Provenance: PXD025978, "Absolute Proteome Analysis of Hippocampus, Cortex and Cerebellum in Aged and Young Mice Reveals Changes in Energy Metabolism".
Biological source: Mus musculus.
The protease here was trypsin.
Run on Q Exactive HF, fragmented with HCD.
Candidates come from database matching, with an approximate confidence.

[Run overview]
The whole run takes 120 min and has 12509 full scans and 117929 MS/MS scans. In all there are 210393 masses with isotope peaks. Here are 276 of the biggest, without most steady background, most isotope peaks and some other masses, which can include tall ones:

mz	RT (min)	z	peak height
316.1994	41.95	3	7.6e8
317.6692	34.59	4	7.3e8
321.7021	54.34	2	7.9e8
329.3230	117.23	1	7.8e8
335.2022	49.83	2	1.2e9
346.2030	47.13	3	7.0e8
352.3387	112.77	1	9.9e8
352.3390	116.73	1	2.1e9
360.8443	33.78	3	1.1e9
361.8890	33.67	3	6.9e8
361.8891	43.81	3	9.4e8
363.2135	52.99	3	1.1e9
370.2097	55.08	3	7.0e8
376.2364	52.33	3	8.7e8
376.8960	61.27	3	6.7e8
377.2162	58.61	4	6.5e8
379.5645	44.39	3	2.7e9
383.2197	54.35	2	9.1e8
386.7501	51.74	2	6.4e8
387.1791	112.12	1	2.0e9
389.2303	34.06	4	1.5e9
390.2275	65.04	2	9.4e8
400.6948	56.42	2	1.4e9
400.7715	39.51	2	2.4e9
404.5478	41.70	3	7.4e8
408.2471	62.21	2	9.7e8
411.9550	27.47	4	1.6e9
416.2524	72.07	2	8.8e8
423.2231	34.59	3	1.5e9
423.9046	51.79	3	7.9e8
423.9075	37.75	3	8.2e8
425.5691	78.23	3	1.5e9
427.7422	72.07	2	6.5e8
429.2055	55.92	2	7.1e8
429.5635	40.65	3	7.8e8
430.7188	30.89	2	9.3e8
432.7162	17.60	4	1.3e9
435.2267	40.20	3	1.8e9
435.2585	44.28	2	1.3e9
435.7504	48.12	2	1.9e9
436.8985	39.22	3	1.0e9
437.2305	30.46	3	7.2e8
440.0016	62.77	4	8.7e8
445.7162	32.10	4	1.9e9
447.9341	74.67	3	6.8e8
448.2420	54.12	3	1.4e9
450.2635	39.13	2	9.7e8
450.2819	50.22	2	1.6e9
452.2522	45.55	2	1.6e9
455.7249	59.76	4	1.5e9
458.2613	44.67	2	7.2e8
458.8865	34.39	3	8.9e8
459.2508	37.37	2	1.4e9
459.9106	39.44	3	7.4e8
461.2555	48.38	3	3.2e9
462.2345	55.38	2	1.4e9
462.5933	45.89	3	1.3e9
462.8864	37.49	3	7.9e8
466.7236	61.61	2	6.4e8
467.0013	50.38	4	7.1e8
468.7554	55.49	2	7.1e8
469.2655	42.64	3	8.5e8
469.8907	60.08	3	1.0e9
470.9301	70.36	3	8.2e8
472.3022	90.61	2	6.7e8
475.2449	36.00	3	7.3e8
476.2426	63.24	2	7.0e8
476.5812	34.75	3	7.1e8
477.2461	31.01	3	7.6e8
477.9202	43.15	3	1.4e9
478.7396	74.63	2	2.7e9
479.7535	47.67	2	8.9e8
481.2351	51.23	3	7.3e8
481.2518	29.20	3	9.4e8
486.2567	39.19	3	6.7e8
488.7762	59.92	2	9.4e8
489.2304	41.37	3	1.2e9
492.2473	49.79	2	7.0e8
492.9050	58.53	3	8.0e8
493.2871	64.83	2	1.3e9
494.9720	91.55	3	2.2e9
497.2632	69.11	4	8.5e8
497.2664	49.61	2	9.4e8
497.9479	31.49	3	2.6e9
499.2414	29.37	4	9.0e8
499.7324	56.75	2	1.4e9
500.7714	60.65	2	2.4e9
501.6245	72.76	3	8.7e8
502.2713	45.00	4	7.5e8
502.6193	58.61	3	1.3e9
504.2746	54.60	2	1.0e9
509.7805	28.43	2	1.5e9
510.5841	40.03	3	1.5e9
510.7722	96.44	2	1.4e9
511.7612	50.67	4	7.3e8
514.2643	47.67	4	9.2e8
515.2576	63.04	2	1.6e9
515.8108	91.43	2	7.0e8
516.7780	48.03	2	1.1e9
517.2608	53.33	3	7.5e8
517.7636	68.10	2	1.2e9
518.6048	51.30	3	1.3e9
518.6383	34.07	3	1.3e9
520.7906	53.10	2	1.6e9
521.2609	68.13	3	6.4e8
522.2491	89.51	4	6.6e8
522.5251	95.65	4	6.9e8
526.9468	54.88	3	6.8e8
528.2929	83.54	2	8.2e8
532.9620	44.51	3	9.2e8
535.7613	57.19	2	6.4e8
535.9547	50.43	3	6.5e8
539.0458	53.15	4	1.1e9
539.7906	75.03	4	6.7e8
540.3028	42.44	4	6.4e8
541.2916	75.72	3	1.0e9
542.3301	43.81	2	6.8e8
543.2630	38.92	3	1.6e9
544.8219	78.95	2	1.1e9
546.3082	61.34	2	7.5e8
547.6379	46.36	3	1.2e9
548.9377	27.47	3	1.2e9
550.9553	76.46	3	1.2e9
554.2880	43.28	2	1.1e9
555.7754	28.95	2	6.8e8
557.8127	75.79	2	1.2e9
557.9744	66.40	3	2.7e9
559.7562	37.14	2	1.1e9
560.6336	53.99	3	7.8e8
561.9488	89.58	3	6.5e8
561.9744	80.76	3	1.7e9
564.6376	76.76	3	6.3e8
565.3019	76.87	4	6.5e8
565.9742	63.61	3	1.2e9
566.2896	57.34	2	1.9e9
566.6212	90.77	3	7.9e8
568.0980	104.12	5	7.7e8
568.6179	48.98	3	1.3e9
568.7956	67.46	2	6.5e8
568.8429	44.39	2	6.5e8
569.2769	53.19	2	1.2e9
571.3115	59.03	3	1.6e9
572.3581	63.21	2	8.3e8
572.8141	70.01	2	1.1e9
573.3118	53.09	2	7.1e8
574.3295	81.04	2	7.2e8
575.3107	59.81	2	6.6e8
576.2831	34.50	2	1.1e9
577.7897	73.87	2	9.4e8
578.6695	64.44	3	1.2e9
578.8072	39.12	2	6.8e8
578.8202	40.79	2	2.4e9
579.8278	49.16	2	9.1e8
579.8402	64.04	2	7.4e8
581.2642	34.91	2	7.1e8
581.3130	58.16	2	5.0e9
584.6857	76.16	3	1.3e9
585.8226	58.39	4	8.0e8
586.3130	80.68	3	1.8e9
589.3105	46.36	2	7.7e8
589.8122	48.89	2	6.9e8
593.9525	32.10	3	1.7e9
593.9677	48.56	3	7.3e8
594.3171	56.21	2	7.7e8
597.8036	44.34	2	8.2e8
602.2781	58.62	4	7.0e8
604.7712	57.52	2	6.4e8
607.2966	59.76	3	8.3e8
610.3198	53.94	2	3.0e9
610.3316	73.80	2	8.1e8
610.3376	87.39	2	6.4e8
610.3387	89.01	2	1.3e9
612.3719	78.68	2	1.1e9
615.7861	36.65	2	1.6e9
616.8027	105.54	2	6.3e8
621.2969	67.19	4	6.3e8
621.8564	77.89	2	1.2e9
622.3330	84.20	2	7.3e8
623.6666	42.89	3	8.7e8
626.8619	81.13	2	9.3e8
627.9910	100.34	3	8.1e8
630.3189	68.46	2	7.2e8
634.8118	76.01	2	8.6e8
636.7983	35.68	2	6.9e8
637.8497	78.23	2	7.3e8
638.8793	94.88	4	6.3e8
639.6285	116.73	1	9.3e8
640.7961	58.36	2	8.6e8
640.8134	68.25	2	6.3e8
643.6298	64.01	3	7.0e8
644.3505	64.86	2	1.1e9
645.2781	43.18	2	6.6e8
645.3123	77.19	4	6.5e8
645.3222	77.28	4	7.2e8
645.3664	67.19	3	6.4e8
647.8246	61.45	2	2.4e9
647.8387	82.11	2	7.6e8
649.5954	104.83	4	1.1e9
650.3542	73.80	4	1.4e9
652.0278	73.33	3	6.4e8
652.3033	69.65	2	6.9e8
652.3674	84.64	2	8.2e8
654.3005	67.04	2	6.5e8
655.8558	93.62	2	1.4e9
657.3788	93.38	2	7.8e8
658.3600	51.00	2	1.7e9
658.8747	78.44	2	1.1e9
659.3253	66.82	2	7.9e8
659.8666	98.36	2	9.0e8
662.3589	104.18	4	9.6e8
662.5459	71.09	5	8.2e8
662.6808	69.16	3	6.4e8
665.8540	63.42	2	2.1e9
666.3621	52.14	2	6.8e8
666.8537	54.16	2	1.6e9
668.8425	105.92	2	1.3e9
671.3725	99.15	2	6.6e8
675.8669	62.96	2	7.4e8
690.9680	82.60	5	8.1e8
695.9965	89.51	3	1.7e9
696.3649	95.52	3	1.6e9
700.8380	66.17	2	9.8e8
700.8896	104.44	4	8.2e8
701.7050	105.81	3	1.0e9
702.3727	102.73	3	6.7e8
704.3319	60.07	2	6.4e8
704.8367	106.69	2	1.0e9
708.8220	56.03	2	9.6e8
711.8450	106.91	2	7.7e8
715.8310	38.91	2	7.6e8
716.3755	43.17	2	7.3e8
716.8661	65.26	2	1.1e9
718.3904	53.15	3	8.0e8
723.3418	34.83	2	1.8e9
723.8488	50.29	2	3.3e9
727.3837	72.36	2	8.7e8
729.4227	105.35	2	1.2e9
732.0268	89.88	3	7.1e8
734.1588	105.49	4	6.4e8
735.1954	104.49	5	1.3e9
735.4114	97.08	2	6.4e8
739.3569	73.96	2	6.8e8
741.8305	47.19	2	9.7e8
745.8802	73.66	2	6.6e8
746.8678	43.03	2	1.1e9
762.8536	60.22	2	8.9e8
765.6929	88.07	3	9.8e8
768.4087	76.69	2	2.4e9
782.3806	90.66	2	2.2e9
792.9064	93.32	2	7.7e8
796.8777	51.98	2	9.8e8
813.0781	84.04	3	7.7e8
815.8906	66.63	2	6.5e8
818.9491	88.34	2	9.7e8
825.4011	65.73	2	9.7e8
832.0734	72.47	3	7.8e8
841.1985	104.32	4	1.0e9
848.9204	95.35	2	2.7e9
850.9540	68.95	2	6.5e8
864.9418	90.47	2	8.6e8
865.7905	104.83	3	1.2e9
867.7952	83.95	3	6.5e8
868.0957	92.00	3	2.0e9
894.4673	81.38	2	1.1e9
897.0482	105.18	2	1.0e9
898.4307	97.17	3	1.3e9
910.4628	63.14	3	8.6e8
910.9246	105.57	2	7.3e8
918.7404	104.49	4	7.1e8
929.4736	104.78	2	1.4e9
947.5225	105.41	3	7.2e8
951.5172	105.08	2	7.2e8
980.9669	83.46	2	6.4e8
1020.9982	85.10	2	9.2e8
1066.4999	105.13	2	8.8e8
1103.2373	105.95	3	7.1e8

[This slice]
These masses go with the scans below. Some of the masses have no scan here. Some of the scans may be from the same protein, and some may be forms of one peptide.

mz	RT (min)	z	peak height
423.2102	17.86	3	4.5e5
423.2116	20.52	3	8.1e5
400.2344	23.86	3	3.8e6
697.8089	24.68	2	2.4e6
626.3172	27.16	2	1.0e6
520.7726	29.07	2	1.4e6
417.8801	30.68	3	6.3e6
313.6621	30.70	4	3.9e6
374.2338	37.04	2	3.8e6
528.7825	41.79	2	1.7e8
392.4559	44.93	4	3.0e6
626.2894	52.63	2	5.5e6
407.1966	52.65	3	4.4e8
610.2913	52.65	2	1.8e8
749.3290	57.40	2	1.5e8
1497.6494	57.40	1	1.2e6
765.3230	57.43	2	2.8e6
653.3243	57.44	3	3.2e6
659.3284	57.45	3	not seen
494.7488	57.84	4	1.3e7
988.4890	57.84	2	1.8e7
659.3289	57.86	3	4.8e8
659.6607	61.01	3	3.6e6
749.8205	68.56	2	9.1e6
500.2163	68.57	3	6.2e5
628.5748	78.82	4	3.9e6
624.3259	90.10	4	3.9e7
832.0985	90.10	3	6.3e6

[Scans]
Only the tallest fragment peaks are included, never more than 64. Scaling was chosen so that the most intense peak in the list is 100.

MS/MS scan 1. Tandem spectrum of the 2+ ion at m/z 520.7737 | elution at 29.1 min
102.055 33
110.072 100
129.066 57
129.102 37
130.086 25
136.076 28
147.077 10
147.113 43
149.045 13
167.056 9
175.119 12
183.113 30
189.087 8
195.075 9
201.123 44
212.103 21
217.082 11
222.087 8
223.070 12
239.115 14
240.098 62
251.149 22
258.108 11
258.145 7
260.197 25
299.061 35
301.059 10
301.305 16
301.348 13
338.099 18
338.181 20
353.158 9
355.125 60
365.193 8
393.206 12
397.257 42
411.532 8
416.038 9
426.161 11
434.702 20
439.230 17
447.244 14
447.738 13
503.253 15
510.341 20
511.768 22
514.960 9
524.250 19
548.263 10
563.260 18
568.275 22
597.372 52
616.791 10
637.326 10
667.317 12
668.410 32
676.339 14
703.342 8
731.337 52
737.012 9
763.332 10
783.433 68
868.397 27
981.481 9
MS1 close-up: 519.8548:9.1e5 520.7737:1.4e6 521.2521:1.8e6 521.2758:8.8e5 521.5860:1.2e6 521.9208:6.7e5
Assigned peaks:
147.11: y1
260.20: y2
397.26: y3
510.34: y4
597.37: y5
668.41: y6
783.43: y7
258.11: b2
129.10: y1-H2O
130.09: y1-NH3
447.24: y8-H2O++
447.74: y8-NH3++
240.10: b2-H2O
355.13: b3-H2O
426.16: b4-H2O
763.33: b7-H2O
102.06: a1
511.77: precursor-H2O++
183.11: int. SI-H2O
201.12: int. SI
251.15: int. IH
338.18: int. SIH
110.07: H immonium
Candidate: EQDASIHLK (99%)

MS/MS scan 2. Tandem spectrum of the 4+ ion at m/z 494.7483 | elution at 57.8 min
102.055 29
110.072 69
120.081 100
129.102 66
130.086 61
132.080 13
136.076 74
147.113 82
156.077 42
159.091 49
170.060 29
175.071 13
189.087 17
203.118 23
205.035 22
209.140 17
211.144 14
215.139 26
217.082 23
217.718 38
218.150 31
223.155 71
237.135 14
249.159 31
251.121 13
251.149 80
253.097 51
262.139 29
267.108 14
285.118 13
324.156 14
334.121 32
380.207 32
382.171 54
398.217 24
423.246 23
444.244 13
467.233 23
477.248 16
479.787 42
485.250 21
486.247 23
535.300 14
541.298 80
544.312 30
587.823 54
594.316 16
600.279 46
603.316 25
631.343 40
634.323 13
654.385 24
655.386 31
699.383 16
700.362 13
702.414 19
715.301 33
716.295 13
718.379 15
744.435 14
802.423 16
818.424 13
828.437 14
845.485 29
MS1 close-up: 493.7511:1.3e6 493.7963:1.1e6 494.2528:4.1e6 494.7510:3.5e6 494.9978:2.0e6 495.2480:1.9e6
Assigned peaks:
147.11: y1
262.14: y2
631.34: y5
744.44: y6
845.49: y7
423.25: y7++
479.79: y8++
544.31: y9++
587.82: y10++
251.15: b2
398.22: b3
485.25: b4
600.28: b5
715.30: b6
129.10: y1-H2O
130.09: y1-NH3
535.30: y9-H2O++
380.21: b3-H2O
467.23: b4-H2O
223.16: a2
175.07: int. SS
189.09: int. SE-CO
215.14: int. LT
217.08: int. SE
102.06: E immonium
110.07: H immonium
120.08: F immonium
Candidate: HIFSDDSSELTIRNVDK (99%)

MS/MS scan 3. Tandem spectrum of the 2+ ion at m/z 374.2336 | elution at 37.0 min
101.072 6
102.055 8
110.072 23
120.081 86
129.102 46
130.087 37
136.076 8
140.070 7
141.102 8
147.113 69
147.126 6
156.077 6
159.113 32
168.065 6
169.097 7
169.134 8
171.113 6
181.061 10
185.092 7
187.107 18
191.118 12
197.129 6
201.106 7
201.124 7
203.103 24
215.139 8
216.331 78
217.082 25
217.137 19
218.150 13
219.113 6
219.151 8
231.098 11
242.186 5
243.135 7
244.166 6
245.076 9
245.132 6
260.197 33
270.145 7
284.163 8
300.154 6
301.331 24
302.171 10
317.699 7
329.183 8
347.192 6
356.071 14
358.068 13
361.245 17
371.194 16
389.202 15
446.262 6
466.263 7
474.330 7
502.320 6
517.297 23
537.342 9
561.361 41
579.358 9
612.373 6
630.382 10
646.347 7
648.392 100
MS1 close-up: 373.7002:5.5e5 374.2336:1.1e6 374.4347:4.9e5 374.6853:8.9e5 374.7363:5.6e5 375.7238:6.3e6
Assigned peaks:
147.11: y1
260.20: y2
361.25: y3
474.33: y4
561.36: y5
648.39: y6
187.11: b2
129.10: y1-H2O
130.09: y1-NH3
242.19: y2-H2O
630.38: y6-H2O
169.10: b2-H2O
159.11: a2
284.16: int. SLT-H2O
302.17: int. SLT
389.20: int. SSLT
Candidate: VSSLTLK (98%)

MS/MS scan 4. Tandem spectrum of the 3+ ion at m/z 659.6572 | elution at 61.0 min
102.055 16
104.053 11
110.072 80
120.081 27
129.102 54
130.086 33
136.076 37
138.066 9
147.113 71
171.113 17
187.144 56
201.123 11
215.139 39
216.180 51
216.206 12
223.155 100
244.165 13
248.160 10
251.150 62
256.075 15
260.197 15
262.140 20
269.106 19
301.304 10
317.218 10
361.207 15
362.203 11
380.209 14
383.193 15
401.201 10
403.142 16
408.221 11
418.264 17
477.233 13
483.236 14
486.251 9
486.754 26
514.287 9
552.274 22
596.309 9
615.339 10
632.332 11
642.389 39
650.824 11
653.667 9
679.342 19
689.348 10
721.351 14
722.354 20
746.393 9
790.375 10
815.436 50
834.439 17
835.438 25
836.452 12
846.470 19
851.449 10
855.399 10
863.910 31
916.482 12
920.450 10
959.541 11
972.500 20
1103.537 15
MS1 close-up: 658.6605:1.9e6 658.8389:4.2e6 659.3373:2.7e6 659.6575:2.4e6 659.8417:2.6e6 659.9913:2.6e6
Compared with scan 2, this peptide measures about 0.99 Da heavier. The peaks in common include that scan's b2, y1 and y2. Moved by the same mass: that scan's y5 to 632.33, y7 to 846.47.
Assigned peaks:
147.11: y1
262.14: y2
361.21: y3
632.33: y5
846.47: y7
689.35: y12++
790.38: y14++
863.91: y15++
920.45: y16++
251.15: b2
129.10: y1-H2O
130.09: y1-NH3
855.40: y15-NH3++
380.21: b3-H2O
223.16: a2
102.06: E immonium
110.07: H immonium
120.08: F immonium
Candidate: HIFSDDSSELTIRN[Deamidated]VDK (98%)

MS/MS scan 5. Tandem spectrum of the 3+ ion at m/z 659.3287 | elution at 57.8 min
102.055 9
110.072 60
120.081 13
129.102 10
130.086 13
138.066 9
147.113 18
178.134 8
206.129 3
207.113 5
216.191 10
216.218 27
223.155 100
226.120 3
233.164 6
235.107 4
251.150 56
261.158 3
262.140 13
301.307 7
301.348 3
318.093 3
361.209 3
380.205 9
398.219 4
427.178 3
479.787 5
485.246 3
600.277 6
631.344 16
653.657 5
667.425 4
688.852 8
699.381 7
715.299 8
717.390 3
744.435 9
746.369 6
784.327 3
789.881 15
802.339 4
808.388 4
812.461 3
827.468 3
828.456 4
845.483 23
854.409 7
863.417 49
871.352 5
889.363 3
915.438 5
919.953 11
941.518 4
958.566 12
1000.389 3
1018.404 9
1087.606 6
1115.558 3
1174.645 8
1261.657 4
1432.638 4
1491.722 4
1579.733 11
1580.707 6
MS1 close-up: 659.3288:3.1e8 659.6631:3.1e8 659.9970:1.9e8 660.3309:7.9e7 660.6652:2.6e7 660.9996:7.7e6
The same neutral mass as scan 2, at another charge and at about the same time. Shared peaks include scan 2's b5, b6, y1, y2, y5, y6, y7 and y8++.
Assigned peaks:
147.11: y1
262.14: y2
361.21: y3
631.34: y5
744.44: y6
845.48: y7
958.57: y8
479.79: y8++
1087.61: y9
1174.65: y10
1261.66: y11
688.85: y12++
1491.72: y13
746.37: y13++
789.88: y14++
863.42: y15++
919.95: y16++
251.15: b2
398.22: b3
485.25: b4
600.28: b5
715.30: b6
802.34: b7
889.36: b8
1018.40: b9
808.39: b14++
915.44: b16++
129.10: y1-H2O
130.09: y1-NH3
827.47: y7-H2O
828.46: y7-NH3
854.41: y15-H2O++
380.21: b3-H2O
784.33: b7-H2O
871.35: b8-H2O
1000.39: b9-H2O
223.16: a2
653.66: precursor-NH3+++
207.11: int. FS-CO
233.16: int. IF-CO
235.11: int. FS
261.16: int. IF
318.09: int. SDD
102.06: E immonium
110.07: H immonium
120.08: F immonium
Candidate: HIFSDDSSELTIRNVDK (99%)

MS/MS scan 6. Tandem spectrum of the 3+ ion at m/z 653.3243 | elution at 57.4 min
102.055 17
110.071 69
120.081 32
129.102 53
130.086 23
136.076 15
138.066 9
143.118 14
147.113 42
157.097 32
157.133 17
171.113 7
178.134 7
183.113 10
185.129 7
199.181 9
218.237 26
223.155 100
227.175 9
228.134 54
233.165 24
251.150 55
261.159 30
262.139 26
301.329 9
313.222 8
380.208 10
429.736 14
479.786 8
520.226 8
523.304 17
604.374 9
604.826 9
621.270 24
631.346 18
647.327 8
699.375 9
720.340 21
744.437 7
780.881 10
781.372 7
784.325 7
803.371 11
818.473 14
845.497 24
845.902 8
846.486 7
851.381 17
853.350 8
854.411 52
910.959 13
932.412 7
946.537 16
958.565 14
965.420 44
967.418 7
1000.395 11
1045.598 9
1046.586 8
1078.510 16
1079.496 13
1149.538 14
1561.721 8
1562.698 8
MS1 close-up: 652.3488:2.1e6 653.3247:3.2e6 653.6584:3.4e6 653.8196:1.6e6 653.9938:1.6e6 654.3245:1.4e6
Assigned peaks:
147.11: y1
262.14: y2
631.35: y5
744.44: y6
958.57: y8
479.79: y8++
780.88: y14++
854.41: y15++
910.96: y16++
251.15: b2
784.33: b7
1000.40: b9
129.10: y1-H2O
130.09: y1-NH3
845.90: y15-NH3++
380.21: b3-H2O
853.35: b8-H2O
223.16: a2
647.33: precursor-H2O+++
233.17: int. IF-CO
261.16: int. IF
102.06: E immonium
110.07: H immonium
120.08: F immonium
Candidate: HIFSD[Dehydrated]DSSELTIRNVDK (30%); else HIFSDD[Dehydrated]SSELTIRNVDK (30%); else HIFSDDS[Dehydrated]SELTIRNVDK (10%); else HIFS[Dehydrated]DDSSELTIRNVDK (10%)
The fragments leave the site open.

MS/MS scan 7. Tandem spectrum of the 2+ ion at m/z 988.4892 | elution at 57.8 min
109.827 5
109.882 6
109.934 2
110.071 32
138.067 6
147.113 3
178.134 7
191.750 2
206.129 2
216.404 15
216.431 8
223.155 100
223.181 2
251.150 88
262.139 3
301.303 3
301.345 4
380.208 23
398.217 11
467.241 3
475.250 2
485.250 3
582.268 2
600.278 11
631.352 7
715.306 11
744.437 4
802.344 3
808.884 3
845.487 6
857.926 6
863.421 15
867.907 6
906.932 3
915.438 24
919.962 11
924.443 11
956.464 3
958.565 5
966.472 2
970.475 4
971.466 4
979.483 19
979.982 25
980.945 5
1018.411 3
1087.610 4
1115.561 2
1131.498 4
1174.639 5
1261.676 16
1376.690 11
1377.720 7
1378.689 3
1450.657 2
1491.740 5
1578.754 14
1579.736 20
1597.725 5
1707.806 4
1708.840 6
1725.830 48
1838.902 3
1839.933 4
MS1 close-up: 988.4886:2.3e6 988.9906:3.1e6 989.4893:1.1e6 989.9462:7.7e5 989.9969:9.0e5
The same neutral mass as scan 2, in a different charge state and at about the same time. The peaks in common include scan 2's b4, b5, b6, y1, y2, y5, y6 and y7.
Assigned peaks:
147.11: y1
262.14: y2
475.25: y4
631.35: y5
744.44: y6
845.49: y7
958.57: y8
1087.61: y9
1174.64: y10
1261.68: y11
1376.69: y12
1491.74: y13
1578.75: y14
1725.83: y15
863.42: y15++
1838.90: y16
919.96: y16++
251.15: b2
398.22: b3
485.25: b4
600.28: b5
715.31: b6
802.34: b7
1018.41: b9
1131.50: b10
857.93: b15++
915.44: b16++
1707.81: y15-H2O
380.21: b3-H2O
467.24: b4-H2O
582.27: b5-H2O
906.93: b16-NH3++
223.16: a2
979.48: precursor-H2O++
979.98: precursor-NH3++
110.07: H immonium
Candidate: HIFSDDSSELTIRNVDK (99%)

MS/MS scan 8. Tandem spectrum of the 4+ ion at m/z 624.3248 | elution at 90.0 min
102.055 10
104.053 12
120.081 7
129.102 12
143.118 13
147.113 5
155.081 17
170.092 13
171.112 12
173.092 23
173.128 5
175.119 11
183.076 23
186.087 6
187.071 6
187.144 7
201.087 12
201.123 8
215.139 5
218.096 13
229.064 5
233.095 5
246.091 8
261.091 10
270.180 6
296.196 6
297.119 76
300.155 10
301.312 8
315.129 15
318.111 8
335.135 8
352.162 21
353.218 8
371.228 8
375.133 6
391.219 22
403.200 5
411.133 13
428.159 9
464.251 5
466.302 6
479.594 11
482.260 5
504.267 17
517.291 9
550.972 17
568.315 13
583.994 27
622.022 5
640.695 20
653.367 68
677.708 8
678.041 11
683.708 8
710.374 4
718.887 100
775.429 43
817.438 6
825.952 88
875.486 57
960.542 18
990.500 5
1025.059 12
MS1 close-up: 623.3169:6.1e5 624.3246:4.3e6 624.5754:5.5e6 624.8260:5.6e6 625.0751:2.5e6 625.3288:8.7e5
Assigned peaks:
175.12: y1
391.22: y6++
504.27: y8++
568.32: y9++
653.37: y11++
718.89: y12++
479.59: y12+++
775.43: y13++
517.29: y13+++
825.95: y14++
550.97: y14+++
875.49: y15++
583.99: y15+++
960.54: y17++
640.70: y17+++
1025.06: y18++
683.71: y18+++
201.09: b2
315.13: b3
990.50: y8-NH3
710.37: y12-NH3++
817.44: y14-NH3++
183.08: b2-H2O
297.12: b3-H2O
428.16: b4-H2O
102.06: a1
173.09: a2
143.12: int. GI-CO
171.11: int. GI
173.13: int. VT-CO
186.09: int. AN
187.07: int. EG
187.14: int. TI-CO
201.12: int. VT
215.14: int. TI
218.10: int. NM-CO
233.10: int. ME-CO
246.09: int. NM
261.09: int. ME
270.18: int. GIV
300.16: int. EGI
318.11: int. MEG
371.23: int. GIVT
375.13: int. NME
403.20: int. TIMG
104.05: M immonium
Candidate: EANMEGIVTIMGLKPETRYSVR (99%)

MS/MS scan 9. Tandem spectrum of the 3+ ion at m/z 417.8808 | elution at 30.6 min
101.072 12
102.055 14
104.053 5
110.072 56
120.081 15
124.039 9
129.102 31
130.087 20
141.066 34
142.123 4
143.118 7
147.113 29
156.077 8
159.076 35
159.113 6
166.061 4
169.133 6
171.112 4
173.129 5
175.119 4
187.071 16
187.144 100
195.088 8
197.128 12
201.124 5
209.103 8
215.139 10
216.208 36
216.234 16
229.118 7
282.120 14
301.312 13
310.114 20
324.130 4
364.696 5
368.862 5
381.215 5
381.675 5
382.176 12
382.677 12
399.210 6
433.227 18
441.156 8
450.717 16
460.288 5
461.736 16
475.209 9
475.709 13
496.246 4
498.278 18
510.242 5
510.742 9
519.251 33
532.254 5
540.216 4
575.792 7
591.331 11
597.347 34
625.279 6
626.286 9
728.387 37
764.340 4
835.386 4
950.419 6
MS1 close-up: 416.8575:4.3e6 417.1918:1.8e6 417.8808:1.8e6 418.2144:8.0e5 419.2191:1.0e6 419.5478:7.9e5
Assigned peaks:
156.08: y1
399.21: y3
498.28: y4
597.35: y5
728.39: y6
364.70: y6++
433.23: y7++
461.74: y8++
519.25: y9++
575.79: y10++
215.14: b2
510.24: y9-H2O++
510.74: y9-NH3++
197.13: b2-H2O
187.14: a2
195.09: int. GH
201.12: int. LD-CO
229.12: int. LD
310.11: int. DGH
441.16: int. DGHM
104.05: M immonium
110.07: H immonium
Candidate: TLDGHMVVRSH (99%)

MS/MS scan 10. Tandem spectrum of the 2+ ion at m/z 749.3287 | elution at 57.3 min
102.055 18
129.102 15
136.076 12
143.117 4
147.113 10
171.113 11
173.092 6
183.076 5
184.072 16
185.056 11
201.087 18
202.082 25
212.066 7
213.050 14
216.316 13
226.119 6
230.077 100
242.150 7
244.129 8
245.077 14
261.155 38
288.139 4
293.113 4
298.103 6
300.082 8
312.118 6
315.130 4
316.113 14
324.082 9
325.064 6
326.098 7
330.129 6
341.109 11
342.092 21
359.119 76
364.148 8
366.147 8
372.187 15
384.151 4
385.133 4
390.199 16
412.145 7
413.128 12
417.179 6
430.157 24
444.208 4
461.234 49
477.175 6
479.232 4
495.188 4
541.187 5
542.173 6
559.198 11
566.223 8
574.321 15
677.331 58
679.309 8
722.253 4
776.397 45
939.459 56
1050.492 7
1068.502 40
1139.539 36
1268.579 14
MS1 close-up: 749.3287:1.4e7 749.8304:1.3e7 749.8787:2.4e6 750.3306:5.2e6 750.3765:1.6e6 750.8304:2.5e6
Assigned peaks:
147.11: y1
261.16: y2
390.20: y3
461.23: y4
574.32: y5
677.33: y6
776.40: y7
939.46: y8
1068.50: y9
1139.54: y10
1268.58: y11
230.08: b2
359.12: b3
430.16: b4
559.20: b5
129.10: y1-H2O
244.13: y2-NH3
372.19: y3-H2O
444.21: y4-NH3
1050.49: y9-H2O
212.07: b2-H2O
213.05: b2-NH3
341.11: b3-H2O
342.09: b3-NH3
412.15: b4-H2O
413.13: b4-NH3
541.19: b5-H2O
542.17: b5-NH3
202.08: a2
173.09: int. EA-CO
183.08: int. EA-H2O
201.09: int. EA
245.08: int. DE
288.14: int. CIA
293.11: int. EY
298.10: int. DEA-H2O
312.12: int. EAE-H2O
315.13: int. AEN
316.11: int. DEA
330.13: int. EAE
364.15: int. AEY
366.15: int. YVC
417.18: int. CIAE
479.23: int. YVCI
495.19: int. EYVC
102.06: E immonium
136.08: Y immonium
Candidate: NDEAEYVCIAENK (99%)

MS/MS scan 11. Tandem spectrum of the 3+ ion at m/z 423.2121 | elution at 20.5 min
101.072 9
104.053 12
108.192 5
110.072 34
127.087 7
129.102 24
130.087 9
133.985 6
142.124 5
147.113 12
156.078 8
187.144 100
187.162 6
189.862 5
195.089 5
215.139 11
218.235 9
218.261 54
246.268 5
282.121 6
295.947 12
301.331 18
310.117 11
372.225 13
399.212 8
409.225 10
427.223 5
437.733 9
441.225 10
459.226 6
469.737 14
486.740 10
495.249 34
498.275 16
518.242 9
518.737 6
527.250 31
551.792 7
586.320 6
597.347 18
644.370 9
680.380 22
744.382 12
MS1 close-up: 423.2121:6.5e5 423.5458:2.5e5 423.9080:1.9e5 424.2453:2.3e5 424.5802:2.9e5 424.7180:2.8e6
Relative to scan 9, the neutral mass is about 15.99 Da heavier. Shared peaks include scan 9's b2, y1, y3, y4 and y5. Moved by the same mass, divided by the ion's charge: scan 9's y6 to 744.38, y7++ to 441.23, y8++ to 469.74, y9++ to 527.25.
Assigned peaks:
156.08: y1
399.21: y3
498.28: y4
597.35: y5
744.38: y6
441.23: y7++
469.74: y8++
527.25: y9++
215.14: b2
680.38: y6-CH4SO
409.23: y7-CH4SO++
437.73: y8-CH4SO++
495.25: y9-CH4SO++
518.24: y9-H2O++
518.74: y9-NH3++
187.14: a2
195.09: int. GH
310.12: int. DGH
104.05: M immonium
110.07: H immonium
Candidate: TLDGHM[Oxidation]VVRSH (98%)

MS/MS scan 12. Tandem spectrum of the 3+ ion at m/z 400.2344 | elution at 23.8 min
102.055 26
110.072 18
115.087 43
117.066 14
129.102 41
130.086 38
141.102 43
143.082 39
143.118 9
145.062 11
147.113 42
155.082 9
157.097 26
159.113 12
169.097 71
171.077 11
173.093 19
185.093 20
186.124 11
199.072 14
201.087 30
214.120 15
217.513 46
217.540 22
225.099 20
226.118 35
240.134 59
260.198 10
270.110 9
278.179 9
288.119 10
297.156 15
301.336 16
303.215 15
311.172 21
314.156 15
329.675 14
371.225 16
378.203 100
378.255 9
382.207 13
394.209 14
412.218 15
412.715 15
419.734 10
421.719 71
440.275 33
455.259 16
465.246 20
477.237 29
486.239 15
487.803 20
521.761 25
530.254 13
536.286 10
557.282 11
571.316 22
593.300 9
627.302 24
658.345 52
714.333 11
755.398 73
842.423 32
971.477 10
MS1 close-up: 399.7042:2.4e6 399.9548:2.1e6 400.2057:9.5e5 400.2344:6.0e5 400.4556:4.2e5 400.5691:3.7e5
Assigned peaks:
147.11: y1
260.20: y2
487.80: y9++
371.23: y10+++
225.10: b2
419.73: b8++
129.10: y1-H2O
130.09: y1-NH3
110.07: H immonium
Candidate: SHARVSSLTLK (90%)

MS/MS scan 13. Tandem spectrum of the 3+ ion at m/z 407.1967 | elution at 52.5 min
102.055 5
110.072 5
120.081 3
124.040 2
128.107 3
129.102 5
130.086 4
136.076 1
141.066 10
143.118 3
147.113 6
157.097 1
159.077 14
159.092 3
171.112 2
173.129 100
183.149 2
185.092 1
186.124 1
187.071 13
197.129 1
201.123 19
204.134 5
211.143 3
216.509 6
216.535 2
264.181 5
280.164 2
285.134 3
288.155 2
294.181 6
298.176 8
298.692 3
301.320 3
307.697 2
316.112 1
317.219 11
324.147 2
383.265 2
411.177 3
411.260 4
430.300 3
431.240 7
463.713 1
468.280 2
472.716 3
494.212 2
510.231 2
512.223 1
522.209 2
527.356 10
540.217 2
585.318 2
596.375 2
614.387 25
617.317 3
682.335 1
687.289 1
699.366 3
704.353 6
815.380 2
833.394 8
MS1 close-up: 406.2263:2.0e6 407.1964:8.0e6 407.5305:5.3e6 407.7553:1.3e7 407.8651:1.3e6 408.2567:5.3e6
Assigned peaks:
147.11: y1
294.18: y2
431.24: y3
617.32: y4
704.35: y5
833.39: y6
510.23: y8++
201.12: b2
129.10: y1-H2O
130.09: y1-NH3
815.38: y6-H2O
472.72: y7-H2O++
173.13: a2
143.12: int. LG-CO
159.08: int. GE-CO
171.11: int. LG
187.07: int. GE
285.13: int. HF
316.11: int. GEE
324.15: int. WH
411.18: int. SWH
540.22: int. ESWH
102.06: E immonium
110.07: H immonium
120.08: F immonium
159.09: W immonium
Candidate: SLGEESWHFK (99%)

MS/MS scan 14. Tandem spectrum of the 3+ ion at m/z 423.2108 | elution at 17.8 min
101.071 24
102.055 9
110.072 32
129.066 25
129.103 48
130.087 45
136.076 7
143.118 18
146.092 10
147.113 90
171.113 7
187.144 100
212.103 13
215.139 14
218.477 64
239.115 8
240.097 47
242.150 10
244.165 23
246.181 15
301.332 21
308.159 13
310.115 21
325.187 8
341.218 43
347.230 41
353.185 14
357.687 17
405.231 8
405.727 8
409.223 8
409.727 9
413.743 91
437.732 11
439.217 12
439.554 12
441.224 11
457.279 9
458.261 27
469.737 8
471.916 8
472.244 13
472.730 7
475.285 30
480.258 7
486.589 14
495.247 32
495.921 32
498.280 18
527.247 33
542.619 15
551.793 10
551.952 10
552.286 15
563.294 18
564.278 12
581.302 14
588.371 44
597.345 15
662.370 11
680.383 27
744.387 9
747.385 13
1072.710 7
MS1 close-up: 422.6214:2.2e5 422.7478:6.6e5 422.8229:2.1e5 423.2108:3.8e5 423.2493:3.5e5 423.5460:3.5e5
Same precursor as scan 11, but 3 min earlier. Shared peaks include that scan's b2, y4, y5, y6, y7++, y8++ and y9++.
Assigned peaks:
498.28: y4
597.35: y5
744.39: y6
441.22: y7++
469.74: y8++
527.25: y9++
215.14: b2
680.38: y6-CH4SO
409.22: y7-CH4SO++
495.25: y9-CH4SO++
187.14: a2
110.07: H immonium
Candidate: TLDGHM[Oxidation]VVRSH (90%)

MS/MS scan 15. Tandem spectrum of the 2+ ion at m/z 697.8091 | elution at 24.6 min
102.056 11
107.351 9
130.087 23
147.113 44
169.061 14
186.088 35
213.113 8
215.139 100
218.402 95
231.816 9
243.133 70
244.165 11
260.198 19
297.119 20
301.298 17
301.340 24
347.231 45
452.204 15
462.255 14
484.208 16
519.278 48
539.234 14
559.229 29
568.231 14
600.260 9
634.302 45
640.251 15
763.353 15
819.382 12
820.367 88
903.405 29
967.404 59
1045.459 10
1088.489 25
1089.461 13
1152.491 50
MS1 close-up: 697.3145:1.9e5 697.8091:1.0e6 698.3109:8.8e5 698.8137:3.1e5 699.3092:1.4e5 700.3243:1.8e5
Assigned peaks:
147.11: y1
260.20: y2
347.23: y3
462.26: y4
519.28: y5
634.30: y6
763.35: y7
820.37: y8
967.40: y9
484.21: y9++
1152.49: y11
243.13: b2
130.09: y1-NH3
903.41: y9-CH4SO
452.20: y9-CH4SO++
539.23: y10-H2O++
1088.49: y11-CH4SO
568.23: y11-NH3++
215.14: a2
186.09: int. GQ
102.06: E immonium
Candidate: LEGQM[Oxidation]GEDGN[Deamidated]SIK (99%)

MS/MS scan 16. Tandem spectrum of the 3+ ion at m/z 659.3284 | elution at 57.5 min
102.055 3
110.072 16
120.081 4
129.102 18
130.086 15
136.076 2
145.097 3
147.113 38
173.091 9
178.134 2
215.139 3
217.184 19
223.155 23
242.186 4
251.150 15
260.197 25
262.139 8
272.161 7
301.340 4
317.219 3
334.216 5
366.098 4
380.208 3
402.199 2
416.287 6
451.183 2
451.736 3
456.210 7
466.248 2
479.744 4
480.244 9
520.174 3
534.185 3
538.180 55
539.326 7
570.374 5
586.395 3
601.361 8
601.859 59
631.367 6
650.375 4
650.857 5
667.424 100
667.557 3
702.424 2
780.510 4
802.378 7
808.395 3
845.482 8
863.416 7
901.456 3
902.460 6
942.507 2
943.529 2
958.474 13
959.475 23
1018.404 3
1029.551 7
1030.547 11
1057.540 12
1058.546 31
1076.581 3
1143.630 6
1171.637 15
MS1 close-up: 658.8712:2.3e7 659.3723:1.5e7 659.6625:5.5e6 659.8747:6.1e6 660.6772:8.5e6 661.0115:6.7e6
Same neutral mass as scan 7, in a different charge state and at about the same time. Shared peaks include scan 7's b2, b9, y1, y2, y7 and y15++.
Assigned peaks:
147.11: y1
262.14: y2
845.48: y7
863.42: y15++
251.15: b2
1018.40: b9
808.40: b14++
129.10: y1-H2O
130.09: y1-NH3
380.21: b3-H2O
223.16: a2
102.06: E immonium
110.07: H immonium
120.08: F immonium
Candidate: HIFSDDSSELTIRNVDK (90%)
Probable second peptide in the scan: DMRQTVAVGVIK, 2+, precursor 658.87. Ions: y2 260.20, y4 416.29, y6 586.40, b8 901.46, b9 958.47, b10 1057.54

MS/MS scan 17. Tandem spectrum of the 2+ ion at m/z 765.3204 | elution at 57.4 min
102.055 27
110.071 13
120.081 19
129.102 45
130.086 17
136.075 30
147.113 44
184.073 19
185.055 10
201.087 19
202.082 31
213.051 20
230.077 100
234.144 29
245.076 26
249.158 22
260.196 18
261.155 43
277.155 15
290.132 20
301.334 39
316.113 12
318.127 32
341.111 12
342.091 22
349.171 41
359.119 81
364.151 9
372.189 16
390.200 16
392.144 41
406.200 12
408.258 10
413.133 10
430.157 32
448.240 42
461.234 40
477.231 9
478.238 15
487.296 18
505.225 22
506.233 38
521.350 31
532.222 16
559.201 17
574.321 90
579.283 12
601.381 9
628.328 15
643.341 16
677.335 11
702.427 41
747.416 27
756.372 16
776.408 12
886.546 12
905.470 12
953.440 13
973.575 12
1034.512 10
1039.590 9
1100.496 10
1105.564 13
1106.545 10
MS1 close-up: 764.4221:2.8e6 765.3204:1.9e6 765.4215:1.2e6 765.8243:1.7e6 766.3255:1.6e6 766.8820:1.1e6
Assigned peaks: no ion series assigned
Candidate: unknown

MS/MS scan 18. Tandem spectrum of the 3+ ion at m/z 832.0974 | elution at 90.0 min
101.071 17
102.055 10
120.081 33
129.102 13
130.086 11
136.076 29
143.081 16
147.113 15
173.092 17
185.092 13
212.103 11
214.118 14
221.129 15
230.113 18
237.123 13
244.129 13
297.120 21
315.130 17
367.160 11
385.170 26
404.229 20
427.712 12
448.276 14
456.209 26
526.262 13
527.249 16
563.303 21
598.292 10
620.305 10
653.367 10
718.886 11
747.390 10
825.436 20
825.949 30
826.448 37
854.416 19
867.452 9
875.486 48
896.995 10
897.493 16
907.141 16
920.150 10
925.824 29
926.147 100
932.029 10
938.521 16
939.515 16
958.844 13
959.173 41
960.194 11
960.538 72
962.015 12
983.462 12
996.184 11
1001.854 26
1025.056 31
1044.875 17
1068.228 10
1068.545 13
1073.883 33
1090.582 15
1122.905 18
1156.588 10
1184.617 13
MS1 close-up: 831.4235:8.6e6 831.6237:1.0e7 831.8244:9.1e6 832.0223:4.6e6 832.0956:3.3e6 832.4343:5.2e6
Same neutral mass as scan 8, at another charge and at about the same time. The peaks in common include scan 8's b3, y11++, y12++, y14++, y15++, y17++ and y18++.
Assigned peaks:
653.37: y11++
718.89: y12++
825.95: y14++
875.49: y15++
932.03: y16++
960.54: y17++
1025.06: y18++
1090.58: y19++
315.13: b3
297.12: b3-H2O
102.06: a1
173.09: a2
136.08: Y immonium
826.45: y14++ isotope
Candidate: EANMEGIVTIMGLKPETRYSVR (90%)

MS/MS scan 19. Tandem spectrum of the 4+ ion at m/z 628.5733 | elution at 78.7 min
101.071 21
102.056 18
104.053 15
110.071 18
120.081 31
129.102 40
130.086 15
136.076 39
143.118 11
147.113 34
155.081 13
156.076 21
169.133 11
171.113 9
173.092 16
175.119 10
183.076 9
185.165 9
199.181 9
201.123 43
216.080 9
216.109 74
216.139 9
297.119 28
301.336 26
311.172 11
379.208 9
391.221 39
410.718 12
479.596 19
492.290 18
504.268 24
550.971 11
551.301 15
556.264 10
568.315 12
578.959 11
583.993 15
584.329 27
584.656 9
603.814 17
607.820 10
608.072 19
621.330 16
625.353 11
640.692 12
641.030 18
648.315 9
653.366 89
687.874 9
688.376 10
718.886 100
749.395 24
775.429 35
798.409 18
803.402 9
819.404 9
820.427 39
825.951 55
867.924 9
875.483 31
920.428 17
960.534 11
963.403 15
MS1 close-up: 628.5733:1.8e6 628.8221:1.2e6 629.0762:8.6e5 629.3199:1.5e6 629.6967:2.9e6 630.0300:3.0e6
Assigned peaks:
175.12: y1
391.22: y6++
504.27: y8++
568.32: y9++
379.21: y9+++
653.37: y11++
718.89: y12++
479.60: y12+++
775.43: y13++
825.95: y14++
550.97: y14+++
875.48: y15++
583.99: y15+++
960.53: y17++
640.69: y17+++
183.08: b2-H2O
297.12: b3-H2O
102.06: a1
173.09: a2
143.12: int. GI-CO
171.11: int. GI
201.12: int. VT
104.05: M immonium
136.08: Y immonium
551.30: y14+++ isotope
584.33: y15+++ isotope
641.03: y17+++ isotope
Candidate: EANM[Oxidation]EGIVTIMGLKPETRYSVR as its M+1 isotope (90%)

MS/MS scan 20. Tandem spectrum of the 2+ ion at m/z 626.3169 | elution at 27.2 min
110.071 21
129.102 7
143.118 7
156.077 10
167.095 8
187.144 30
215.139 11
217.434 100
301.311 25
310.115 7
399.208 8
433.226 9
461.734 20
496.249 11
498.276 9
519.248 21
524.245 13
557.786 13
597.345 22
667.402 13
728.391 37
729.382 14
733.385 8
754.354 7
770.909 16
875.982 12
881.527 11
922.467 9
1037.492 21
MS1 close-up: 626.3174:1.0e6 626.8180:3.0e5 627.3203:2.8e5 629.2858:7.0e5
Same neutral mass as scan 9, in a different charge state, but 3 min earlier. Recurring here: that scan's y1, y3, y4, y5, y6, y7++, y8++ and y9++.
Assigned peaks:
156.08: y1
399.21: y3
498.28: y4
597.35: y5
728.39: y6
433.23: y7++
922.47: y8
461.73: y8++
1037.49: y9
519.25: y9++
215.14: b2
524.25: b5
754.35: b7
187.14: a2
496.25: a5
310.12: int. DGH
110.07: H immonium
Candidate: TLDGHMVVRSH (99%)

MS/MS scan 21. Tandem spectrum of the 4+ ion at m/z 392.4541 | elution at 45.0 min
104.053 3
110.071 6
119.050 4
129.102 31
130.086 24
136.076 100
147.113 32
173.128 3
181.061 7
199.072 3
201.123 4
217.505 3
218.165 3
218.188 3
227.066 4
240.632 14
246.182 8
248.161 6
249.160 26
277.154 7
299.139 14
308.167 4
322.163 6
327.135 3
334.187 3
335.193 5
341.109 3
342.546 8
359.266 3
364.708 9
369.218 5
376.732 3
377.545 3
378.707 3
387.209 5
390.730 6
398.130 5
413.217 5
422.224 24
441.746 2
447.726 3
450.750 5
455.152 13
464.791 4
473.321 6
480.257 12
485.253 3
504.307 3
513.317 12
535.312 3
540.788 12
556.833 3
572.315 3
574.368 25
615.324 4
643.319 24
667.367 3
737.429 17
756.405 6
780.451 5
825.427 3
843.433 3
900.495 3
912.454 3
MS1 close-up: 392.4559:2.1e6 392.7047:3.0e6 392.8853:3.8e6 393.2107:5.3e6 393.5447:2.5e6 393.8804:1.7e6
Assigned peaks:
147.11: y1
246.18: y2
359.27: y3
464.79: y7++
513.32: y8++
342.55: y8+++
556.83: y9++
480.26: y13+++
341.11: b3
398.13: b4
455.15: b5
129.10: y1-H2O
130.09: y1-NH3
227.07: b2-NH3
249.16: int. YL-CO
277.15: int. YL
504.31: int. PIRH
667.37: int. PIRHY
780.45: int. PIRHYL
110.07: H immonium
136.08: Y immonium
Candidate: QDD[Dehydrated]GGSPIRHYLVK (75%); else QD[Dehydrated]DGGSPIRHYLVK (5%)
The fragments leave the site open.

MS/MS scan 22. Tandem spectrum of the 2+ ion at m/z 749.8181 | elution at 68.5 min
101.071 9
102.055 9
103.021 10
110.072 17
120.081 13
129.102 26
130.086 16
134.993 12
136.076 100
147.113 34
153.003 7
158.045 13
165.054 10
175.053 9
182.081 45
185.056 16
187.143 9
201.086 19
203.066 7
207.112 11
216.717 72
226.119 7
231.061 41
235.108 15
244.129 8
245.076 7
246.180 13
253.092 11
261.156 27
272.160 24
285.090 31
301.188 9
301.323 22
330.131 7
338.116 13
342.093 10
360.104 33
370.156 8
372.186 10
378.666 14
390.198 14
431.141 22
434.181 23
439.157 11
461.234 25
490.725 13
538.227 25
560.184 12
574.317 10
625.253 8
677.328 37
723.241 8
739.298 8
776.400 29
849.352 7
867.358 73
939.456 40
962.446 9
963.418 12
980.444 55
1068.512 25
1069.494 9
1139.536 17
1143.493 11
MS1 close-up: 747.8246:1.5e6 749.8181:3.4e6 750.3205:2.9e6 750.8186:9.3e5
Relative to scan 10, this peptide measures about 0.98 Da heavier. Shared peaks include that scan's y3, y4, y5, y6, y7, y8, y9 and y10. Moved by the same mass: scan 10's b2 to 231.06, b3 to 360.10, b4 to 431.14, b5 to 560.18.
Assigned peaks:
147.11: y1
261.16: y2
390.20: y3
461.23: y4
574.32: y5
677.33: y6
776.40: y7
939.46: y8
1068.51: y9
1139.54: y10
231.06: b2
360.10: b3
431.14: b4
560.18: b5
723.24: b6
129.10: y1-H2O
130.09: y1-NH3
244.13: y2-NH3
372.19: y3-H2O
342.09: b3-H2O
203.07: a2
201.09: int. EA
245.08: int. DE
330.13: int. EAE
102.06: E immonium
136.08: Y immonium
Candidate: N[Deamidated]DEAEYVCIAENK (98%)

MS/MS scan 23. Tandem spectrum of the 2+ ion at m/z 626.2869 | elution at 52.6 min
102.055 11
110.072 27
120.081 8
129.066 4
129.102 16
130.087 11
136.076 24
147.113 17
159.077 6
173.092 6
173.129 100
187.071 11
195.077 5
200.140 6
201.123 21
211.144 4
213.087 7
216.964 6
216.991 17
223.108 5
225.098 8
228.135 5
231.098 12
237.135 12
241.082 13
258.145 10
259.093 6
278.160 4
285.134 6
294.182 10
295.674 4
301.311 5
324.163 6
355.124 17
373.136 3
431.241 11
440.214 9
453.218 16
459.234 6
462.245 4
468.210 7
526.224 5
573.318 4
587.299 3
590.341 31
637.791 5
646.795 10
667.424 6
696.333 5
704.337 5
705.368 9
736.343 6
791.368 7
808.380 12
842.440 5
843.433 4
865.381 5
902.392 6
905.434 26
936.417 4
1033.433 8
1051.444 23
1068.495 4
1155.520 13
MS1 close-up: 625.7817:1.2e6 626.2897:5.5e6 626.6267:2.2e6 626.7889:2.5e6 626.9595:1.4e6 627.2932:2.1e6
Compared with scan 13, this peptide measures about 31.99 Da heavier. The peaks in common include scan 13's b2, y1, y2 and y3. Moved by the same mass, divided by the ion's charge: that scan's y5 to 736.34, y6 to 865.38, y8++ to 526.22.
Assigned peaks:
147.11: y1
294.18: y2
431.24: y3
736.34: y5
865.38: y6
1051.44: y8
526.22: y8++
201.12: b2
258.15: b3
129.10: y1-H2O
130.09: y1-NH3
1033.43: y8-H2O
173.13: a2
102.06: E immonium
110.07: H immonium
120.08: F immonium
Candidate: SLGEESW[Dioxidation]HFK (90%)

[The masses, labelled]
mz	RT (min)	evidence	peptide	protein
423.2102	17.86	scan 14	TLDGHM[Oxidation]VVRSH	Ncam1
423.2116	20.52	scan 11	TLDGHM[Oxidation]VVRSH	Ncam1
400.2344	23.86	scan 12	SHARVSSLTLK	Ncam1
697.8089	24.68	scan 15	LEGQM[Oxidation]GEDGN[Deamidated]SIK	Ncam1
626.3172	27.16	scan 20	TLDGHMVVRSH	Ncam1
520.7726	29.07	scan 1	EQDASIHLK	Ncam1
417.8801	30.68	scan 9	TLDGHMVVRSH	Ncam1
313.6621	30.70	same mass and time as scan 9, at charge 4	TLDGHMVVRSH	Ncam1
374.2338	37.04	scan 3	VSSLTLK	Ncam1
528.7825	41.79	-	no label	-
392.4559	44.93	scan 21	QDD[Dehydrated]GGSPIRHYLVK (site uncertain)	Ncam1
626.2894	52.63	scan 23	SLGEESW[Dioxidation]HFK	Ncam1
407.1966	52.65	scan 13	SLGEESWHFK	Ncam1
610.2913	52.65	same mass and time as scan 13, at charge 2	SLGEESWHFK	Ncam1
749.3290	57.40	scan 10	NDEAEYVCIAENK	Ncam1
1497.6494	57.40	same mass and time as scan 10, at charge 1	NDEAEYVCIAENK	Ncam1
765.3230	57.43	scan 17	no label	-
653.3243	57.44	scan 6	HIFSD[Dehydrated]DSSELTIRNVDK (only a guess)	Ncam1, if the peptide is right
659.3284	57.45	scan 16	HIFSDDSSELTIRNVDK	Ncam1
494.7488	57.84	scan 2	HIFSDDSSELTIRNVDK	Ncam1
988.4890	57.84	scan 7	HIFSDDSSELTIRNVDK	Ncam1
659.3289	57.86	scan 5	HIFSDDSSELTIRNVDK	Ncam1
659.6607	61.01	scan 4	HIFSDDSSELTIRN[Deamidated]VDK	Ncam1
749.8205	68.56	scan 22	N[Deamidated]DEAEYVCIAENK	Ncam1
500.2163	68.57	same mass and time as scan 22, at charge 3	N[Deamidated]DEAEYVCIAENK	Ncam1
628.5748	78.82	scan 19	EANM[Oxidation]EGIVTIMGLKPETRYSVR as its M+1 isotope	Ncam1
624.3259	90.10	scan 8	EANMEGIVTIMGLKPETRYSVR	Ncam1
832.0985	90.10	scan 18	EANMEGIVTIMGLKPETRYSVR	Ncam1

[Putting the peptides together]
- Scans 1, 2, 3, 4, 5, 7, 8, 9, 10, 11, 12, 13, 14, 15, 16, 18, 19, 20, 21, 22 and 23: 10 peptides of Neural cell adhesion molecule 1 (Ncam1, P13595). These scans cover residues 264-293, 296-304, 355-374, 540-549, 555-576, 607-619 and 625-638 of its 1115 residues. Scan 6 may belong here too.